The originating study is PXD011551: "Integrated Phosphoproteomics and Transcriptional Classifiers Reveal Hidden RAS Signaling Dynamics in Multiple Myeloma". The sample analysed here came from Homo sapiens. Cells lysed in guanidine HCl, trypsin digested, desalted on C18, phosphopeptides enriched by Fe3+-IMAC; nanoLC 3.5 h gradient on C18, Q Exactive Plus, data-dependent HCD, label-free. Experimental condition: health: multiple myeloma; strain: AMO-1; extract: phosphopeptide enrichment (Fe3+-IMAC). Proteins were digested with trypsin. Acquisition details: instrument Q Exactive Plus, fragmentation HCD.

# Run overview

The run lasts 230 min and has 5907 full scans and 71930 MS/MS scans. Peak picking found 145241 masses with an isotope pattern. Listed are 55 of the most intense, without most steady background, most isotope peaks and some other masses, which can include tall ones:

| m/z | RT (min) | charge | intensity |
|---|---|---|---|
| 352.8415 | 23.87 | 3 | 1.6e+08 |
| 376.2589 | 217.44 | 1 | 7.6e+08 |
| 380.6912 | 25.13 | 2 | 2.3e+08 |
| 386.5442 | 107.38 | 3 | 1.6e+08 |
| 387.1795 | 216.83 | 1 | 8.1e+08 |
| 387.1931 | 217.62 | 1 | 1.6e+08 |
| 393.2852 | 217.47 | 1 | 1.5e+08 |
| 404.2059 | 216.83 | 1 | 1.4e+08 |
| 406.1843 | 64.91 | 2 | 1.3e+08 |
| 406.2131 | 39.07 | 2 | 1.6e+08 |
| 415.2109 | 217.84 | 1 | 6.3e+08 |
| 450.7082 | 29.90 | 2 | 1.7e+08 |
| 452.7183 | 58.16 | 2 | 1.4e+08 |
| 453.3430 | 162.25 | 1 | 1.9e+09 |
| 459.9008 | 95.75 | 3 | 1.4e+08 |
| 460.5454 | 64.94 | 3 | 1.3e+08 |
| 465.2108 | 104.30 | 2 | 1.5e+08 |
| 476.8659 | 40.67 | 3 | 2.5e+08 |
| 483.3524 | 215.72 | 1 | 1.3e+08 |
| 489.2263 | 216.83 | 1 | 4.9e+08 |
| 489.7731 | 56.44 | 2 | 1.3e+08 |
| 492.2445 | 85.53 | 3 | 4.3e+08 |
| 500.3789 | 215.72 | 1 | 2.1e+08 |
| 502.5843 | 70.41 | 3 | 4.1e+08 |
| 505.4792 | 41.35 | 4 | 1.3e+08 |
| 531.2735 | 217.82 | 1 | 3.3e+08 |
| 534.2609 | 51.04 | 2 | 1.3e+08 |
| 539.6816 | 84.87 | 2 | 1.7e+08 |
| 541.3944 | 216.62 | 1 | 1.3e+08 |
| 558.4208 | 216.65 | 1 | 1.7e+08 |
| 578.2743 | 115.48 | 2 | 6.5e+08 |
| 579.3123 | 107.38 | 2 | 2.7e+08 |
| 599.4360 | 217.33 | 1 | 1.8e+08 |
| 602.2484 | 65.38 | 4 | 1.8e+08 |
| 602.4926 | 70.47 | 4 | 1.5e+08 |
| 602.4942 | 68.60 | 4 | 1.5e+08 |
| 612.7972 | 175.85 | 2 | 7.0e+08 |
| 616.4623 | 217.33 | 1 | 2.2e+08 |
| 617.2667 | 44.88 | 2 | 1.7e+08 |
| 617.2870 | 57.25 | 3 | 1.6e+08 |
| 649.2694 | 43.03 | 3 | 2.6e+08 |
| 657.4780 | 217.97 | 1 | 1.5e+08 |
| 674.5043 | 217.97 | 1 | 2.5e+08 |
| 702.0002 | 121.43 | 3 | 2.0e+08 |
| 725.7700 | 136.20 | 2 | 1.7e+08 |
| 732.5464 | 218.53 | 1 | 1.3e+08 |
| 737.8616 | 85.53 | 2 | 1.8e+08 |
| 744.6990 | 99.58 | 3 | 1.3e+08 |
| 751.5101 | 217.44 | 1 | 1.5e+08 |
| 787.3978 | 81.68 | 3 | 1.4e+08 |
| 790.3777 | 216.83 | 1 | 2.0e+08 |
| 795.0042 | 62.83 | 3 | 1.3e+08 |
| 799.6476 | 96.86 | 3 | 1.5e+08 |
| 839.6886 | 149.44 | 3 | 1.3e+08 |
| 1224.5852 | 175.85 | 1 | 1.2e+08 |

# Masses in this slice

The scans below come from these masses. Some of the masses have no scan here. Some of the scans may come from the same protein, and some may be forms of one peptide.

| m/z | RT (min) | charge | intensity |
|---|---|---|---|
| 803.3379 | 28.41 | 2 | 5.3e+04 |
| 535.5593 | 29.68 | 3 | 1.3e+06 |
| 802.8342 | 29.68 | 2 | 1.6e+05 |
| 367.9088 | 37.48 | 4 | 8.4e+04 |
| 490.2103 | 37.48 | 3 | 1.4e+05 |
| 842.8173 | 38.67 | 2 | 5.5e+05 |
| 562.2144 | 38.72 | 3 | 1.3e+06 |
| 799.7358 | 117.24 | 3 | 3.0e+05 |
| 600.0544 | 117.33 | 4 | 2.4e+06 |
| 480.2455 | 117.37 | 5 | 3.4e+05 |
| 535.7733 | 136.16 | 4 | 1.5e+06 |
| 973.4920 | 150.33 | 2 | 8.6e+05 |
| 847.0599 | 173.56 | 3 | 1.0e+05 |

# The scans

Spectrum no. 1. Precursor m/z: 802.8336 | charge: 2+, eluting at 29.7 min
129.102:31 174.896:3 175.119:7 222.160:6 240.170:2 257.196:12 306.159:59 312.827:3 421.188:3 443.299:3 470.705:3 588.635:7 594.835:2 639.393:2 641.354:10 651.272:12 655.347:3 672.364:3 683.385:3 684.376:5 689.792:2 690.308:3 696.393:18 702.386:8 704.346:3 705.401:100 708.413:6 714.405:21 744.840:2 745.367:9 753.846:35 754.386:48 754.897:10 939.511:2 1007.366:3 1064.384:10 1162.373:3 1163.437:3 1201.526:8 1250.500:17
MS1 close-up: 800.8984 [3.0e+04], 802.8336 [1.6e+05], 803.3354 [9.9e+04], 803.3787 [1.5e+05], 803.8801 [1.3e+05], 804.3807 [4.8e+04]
Peak annotations: 175.119 [y1] | 306.159 [y2] | 421.188 [y3] | 651.272 [y5] | 1162.373 [y10] | 257.196 [b2] | 443.299 [b4] | 672.364 [b7] | 1007.366 [y9-H3PO4] | 1064.384 [y10-H3PO4] | 1250.500 [y12-H3PO4] | 689.792 [y13-H3PO4++] | 240.170 [b2-NH3] | 655.347 [b7-NH3] | 1201.526 [b12-H3PO4] | 753.846 [precursor-H3PO4++]
Best hit: KKSVGGDS[Phospho]DTEDMR - 0.98

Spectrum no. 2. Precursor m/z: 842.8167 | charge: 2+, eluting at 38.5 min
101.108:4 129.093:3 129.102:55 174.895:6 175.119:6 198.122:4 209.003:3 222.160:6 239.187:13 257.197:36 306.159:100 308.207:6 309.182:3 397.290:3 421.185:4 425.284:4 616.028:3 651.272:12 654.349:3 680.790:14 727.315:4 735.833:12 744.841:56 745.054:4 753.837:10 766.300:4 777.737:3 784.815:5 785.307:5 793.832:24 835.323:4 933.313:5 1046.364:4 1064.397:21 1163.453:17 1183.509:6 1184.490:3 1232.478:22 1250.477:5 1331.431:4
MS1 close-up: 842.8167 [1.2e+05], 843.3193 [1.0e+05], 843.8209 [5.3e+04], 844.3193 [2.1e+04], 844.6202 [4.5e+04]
Relative to scan 1, this peptide measures about 79.97 Da heavier. The peaks in common include scan 1's b2, y1, y2, y3 and y5.
Peak annotations: 175.119 [y1] | 306.159 [y2] | 421.185 [y3] | 651.272 [y5] | 766.300 [y6] | 257.197 [b2] | 835.323 [y7-H3PO4] | 1064.397 [y10-H3PO4] | 1163.453 [y11-H3PO4] | 239.187 [b2-H2O] | 425.284 [b4-H3PO4] | 654.349 [b7-H3PO4] | 101.108 [a1] | 793.832 [precursor-H3PO4++]
Best hit: KKS[Phospho]VGGDS[Phospho]DTEDMR - 0.99

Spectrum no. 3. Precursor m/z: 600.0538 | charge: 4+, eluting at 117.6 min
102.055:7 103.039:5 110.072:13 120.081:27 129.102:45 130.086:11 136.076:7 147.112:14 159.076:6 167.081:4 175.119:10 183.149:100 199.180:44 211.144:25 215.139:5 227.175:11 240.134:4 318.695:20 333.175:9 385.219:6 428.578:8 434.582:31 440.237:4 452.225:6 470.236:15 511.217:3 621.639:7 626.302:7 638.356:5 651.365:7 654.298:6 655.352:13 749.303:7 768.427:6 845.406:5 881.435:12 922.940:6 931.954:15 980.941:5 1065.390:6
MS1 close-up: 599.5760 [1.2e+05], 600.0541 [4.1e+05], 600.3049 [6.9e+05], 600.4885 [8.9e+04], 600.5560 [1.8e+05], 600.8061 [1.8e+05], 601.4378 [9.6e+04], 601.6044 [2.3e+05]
Peak annotations: 147.112 [y1] | 333.175 [y3] | 470.236 [y4] | 655.352 [y6] | 768.427 [y7] | 980.941 [y18++] | 654.298 [y18+++] | 227.175 [b2] | 129.102 [y1-H2O] | 130.086 [y1-NH3] | 452.225 [y4-H2O] | 440.237 [y8-NH3++] | 881.435 [y17-H3PO4++] | 931.954 [y18-H3PO4++] | 199.180 [a2] | 102.055 [imm(E)] | 110.072 [imm(H)]
Best hit: LIPITGGNARS[Phospho]PEDQLGKHGEK - 0.90

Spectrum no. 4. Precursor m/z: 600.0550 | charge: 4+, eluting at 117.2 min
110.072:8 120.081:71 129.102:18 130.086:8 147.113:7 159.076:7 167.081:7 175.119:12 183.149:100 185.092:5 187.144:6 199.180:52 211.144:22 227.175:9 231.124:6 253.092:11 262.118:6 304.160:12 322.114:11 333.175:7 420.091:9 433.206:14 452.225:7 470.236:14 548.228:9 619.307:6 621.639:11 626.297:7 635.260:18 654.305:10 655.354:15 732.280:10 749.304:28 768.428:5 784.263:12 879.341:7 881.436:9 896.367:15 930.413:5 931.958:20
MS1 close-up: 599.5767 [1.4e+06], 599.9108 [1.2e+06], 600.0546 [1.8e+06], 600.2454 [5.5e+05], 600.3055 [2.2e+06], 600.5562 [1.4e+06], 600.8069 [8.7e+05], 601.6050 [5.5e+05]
Same precursor as scan 3 and at about the same time. Shared peaks include that scan's b2, y1, y3, y4, y6, y7 and y18+++.
Peak annotations: 147.113 [y1] | 333.175 [y3] | 470.236 [y4] | 655.354 [y6] | 768.428 [y7] | 619.307 [y11++] | 930.413 [y17++] | 654.305 [y18+++] | 227.175 [b2] | 129.102 [y1-H2O] | 130.086 [y1-NH3] | 452.225 [y4-H2O] | 881.436 [y17-H3PO4++] | 931.958 [y18-H3PO4++] | 199.180 [a2] | 110.072 [imm(H)]
Best hit: LIPITGGNARS[Phospho]PEDQLGKHGEK - 0.90

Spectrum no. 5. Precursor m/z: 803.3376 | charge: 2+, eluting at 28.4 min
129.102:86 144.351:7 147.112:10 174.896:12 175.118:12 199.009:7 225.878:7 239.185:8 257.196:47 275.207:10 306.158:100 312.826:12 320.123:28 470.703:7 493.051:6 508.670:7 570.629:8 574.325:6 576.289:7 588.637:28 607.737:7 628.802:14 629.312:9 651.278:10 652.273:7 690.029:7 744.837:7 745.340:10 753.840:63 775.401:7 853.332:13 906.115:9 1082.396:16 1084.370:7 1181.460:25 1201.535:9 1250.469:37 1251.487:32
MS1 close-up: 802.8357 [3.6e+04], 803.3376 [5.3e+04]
Peak annotations: 175.118 [y1] | 306.158 [y2] | 651.278 [y5] | 853.332 [y7] | 1082.396 [y10] | 1181.460 [y11] | 257.196 [b2] | 239.185 [b2-H2O] | 1201.535 [b12-H3PO4] | 753.840 [precursor-H3PO4++]
Best hit: KKS[Phospho]VGGDSDTEDMR picked at isotope +1 - 0.99

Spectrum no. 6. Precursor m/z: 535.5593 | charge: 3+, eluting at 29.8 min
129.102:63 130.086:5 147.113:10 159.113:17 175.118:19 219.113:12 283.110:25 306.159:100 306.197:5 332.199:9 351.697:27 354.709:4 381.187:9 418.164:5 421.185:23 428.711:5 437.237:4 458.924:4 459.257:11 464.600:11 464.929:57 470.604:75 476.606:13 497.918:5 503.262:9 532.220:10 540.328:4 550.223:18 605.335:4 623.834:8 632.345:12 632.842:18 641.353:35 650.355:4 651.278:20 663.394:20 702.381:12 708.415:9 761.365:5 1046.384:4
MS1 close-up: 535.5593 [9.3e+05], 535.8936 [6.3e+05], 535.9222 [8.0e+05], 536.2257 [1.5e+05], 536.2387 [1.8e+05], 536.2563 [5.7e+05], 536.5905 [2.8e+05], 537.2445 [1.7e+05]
The same neutral mass as scan 1, at another charge and at about the same time. Shared peaks include that scan's y1, y2, y3 and y5.
Peak annotations: 175.118 [y1] | 306.159 [y2] | 421.185 [y3] | 550.223 [y4] | 651.278 [y5] | 129.102 [b2++] | 532.220 [y4-H2O] | 418.164 [y7-H3PO4++] | 428.711 [b9-H3PO4++]
Best hit: KKSVGGDS[Phospho]DTEDMR - 0.80; KKS[Phospho]VGGDSDTEDMR - 0.20

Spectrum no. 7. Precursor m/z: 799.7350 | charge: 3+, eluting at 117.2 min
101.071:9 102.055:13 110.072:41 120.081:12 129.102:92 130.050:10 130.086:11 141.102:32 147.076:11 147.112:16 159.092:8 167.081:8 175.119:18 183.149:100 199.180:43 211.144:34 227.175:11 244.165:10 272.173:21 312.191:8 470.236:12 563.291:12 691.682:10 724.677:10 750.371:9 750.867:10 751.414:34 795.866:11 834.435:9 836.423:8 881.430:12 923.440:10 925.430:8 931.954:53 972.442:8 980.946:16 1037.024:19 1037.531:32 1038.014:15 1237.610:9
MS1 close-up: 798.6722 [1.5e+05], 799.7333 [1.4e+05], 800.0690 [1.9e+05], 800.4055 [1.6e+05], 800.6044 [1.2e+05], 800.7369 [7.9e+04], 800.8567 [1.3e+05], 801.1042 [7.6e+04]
Same neutral mass as scan 3, in a different charge state and at about the same time. The peaks in common include scan 3's b2, y1, y4 and y18++.
Peak annotations: 147.112 [y1] | 470.236 [y4] | 1237.610 [y11] | 980.946 [y18++] | 227.175 [b2] | 129.102 [y1-H2O] | 130.086 [y1-NH3] | 751.414 [y7-NH3] | 881.430 [y17-H3PO4++] | 931.954 [y18-H3PO4++] | 1037.024 [y20-H3PO4++] | 199.180 [a2] | 312.191 [internal PIT] | 101.071 [imm(Q)] | 102.055 [imm(E)] | 110.072 [imm(H)] | 1037.531 [y20-H3PO4++ isotope]
Best hit: LIPITGGNARS[Phospho]PEDQLGKHGEK - 0.90

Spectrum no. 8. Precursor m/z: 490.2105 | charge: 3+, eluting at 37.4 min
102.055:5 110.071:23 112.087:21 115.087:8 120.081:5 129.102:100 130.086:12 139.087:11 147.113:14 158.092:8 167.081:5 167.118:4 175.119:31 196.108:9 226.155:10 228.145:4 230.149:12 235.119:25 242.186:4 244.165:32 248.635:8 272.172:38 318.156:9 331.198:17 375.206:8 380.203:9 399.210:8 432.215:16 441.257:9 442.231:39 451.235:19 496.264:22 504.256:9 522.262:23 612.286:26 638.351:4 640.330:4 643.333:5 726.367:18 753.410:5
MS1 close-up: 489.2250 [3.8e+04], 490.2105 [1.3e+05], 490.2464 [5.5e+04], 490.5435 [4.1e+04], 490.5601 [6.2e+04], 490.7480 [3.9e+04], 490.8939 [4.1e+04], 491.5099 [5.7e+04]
Peak annotations: 175.119 [y1] | 399.210 [y3] | 496.264 [y4] | 248.635 [y4++] | 643.333 [y5] | 230.149 [b2] | 158.092 [y1-NH3] | 726.367 [y6-H3PO4] | 432.215 [y7-H3PO4++] | 110.071 [imm(H)] | 112.087 [imm(R-NH3)] | 120.081 [imm(F)]
Best hit: TKT[Phospho]PHT[Phospho]FPHSR - 0.98

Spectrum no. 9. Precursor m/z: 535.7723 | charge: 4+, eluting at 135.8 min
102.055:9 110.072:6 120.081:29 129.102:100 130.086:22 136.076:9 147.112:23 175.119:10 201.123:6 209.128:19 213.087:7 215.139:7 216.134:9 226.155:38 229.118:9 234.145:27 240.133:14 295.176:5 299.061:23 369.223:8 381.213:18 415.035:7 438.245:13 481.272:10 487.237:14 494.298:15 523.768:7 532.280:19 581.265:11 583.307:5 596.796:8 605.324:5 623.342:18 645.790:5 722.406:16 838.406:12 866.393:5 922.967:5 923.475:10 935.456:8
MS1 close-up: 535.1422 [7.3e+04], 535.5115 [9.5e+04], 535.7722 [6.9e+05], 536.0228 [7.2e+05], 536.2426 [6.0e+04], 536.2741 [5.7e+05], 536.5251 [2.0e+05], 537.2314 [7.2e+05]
Peak annotations: 147.112 [y1] | 234.145 [y2] | 381.213 [y3] | 494.298 [y4] | 623.342 [y5] | 722.406 [y6] | 583.307 [y15+++] | 226.155 [b2] | 581.265 [b10++] | 645.790 [b11++] | 129.102 [y1-H2O] | 130.086 [y1-NH3] | 216.134 [y2-H2O] | 605.324 [y5-H2O] | 481.272 [y8-H2O++] | 209.128 [b2-NH3] | 295.176 [b3-H3PO4] | 532.280 [b10-H3PO4++] | 596.796 [b11-H3PO4++] | 201.123 [internal VE-CO] | 213.087 [internal PD] | 229.118 [internal VE] | 102.055 [imm(E)] | 120.081 [imm(F)]
Best hit: KPS[Phospho]ASERLPDEKVELFSK - 0.75; KPSAS[Phospho]ERLPDEKVELFSK - 0.20

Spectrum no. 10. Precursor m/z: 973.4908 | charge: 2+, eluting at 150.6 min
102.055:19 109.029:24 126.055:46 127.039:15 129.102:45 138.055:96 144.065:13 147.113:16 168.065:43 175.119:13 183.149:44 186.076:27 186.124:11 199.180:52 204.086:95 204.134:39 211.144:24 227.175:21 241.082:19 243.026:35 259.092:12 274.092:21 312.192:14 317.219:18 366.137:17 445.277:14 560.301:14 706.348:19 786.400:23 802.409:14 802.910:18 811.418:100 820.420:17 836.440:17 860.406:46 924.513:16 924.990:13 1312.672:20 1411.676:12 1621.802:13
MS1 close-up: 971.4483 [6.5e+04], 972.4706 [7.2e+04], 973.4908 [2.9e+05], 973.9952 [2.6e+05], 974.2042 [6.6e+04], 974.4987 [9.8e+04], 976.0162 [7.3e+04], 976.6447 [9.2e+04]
Against scan 7, this peptide measures about 451.22 Da lighter. Shared peaks include that scan's b2 and y1. Moved by the same mass: scan 7's y11 to 786.400 (y7 here).
Peak annotations: 147.113 [y1] | 204.134 [y2] | 317.219 [y3] | 445.277 [y4] | 560.301 [y5] | 786.400 [y7] | 860.406 [y16++] | 227.175 [b2] | 129.102 [y1-H2O] | 186.124 [y2-H2O] | 706.348 [y14-H3PO4++] | 811.418 [y16-H3PO4++] | 199.180 [a2] | 312.192 [internal PIT] | 102.055 [imm(E)]
Best hit: LIPITGGNARS[Phospho]PEDQLGK - 0.80; LIPIT[Phospho]GGNARSPEDQLGK - 0.05

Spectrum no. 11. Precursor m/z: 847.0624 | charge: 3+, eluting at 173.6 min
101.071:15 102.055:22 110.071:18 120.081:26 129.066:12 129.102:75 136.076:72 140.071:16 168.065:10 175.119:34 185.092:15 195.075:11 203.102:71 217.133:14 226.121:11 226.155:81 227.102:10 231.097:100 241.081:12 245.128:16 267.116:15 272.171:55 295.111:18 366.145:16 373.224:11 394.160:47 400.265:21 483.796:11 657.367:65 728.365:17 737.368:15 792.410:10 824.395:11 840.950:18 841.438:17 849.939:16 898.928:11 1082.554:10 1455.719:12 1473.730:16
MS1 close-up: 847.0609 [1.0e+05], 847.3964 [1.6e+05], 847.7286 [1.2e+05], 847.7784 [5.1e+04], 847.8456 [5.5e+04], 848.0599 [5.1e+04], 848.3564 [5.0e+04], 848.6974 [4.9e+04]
Peak annotations: 175.119 [y1] | 272.171 [y2] | 400.265 [y3] | 657.367 [y6] | 898.928 [y16++] | 231.097 [b2] | 394.160 [b3] | 1473.730 [y14-H3PO4] | 737.368 [y14-H3PO4++] | 849.939 [y16-H3PO4++] | 203.102 [a2] | 101.071 [internal GA-CO] | 129.066 [internal GA] | 217.133 [internal FP-CO] | 226.155 [internal PK] | 245.128 [internal FP] | 267.116 [internal YM-CO] | 295.111 [internal YM] | 366.145 [internal YMA] | 373.224 [internal FPK] | 102.055 [imm(E)] | 120.081 [imm(F)] | 136.076 [imm(Y)]
Best hit: TEYMAFPKPFES[Phospho]SSSIGAEKPR - 0.30; TEYMAFPKPFESS[Phospho]SSIGAEKPR - 0.20; TEYMAFPKPFESSS[Phospho]SIGAEKPR - 0.20; TEYMAFPKPFESSSS[Phospho]IGAEKPR - 0.20

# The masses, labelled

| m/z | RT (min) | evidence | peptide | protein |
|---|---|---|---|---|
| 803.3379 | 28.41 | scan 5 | KKS[Phospho]VGGDSDTEDMR picked at isotope +1 | TASOR |
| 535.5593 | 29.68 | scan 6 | KKSVGGDS[Phospho]DTEDMR (site uncertain) | TASOR |
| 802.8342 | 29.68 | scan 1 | KKSVGGDS[Phospho]DTEDMR | TASOR |
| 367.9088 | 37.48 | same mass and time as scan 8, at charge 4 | TKT[Phospho]PHT[Phospho]FPHSR | PCM1 |
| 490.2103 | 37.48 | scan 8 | TKT[Phospho]PHT[Phospho]FPHSR | PCM1 |
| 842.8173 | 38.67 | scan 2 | KKS[Phospho]VGGDS[Phospho]DTEDMR | TASOR |
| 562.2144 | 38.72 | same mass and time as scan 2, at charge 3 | KKS[Phospho]VGGDS[Phospho]DTEDMR | TASOR |
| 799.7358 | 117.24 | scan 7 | LIPITGGNARS[Phospho]PEDQLGKHGEK | TASOR |
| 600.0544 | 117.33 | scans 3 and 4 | LIPITGGNARS[Phospho]PEDQLGKHGEK | TASOR |
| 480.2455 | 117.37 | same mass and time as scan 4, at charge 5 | LIPITGGNARS[Phospho]PEDQLGKHGEK | TASOR |
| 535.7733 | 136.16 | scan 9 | KPS[Phospho]ASERLPDEKVELFSK (site uncertain) | PCM1 |
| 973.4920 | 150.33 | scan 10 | LIPITGGNARS[Phospho]PEDQLGK (site uncertain) | TASOR |
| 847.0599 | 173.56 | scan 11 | TEYMAFPKPFES[Phospho]SSSIGAEKPR (site uncertain) | PCM1 |

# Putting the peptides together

- Scans 1, 2, 3, 4, 5, 6, 7 and 10: 3 peptides of Protein TASOR (TASOR, Q9UK61). These scans cover residues 692-705 and 917-938 of its 1670 residues.
- Scans 8, 9 and 11: 3 peptides of Pericentriolar material 1 protein (PCM1, Q15154). These scans cover residues 77-87, 382-399 and 1174-1195 of its 2024 residues.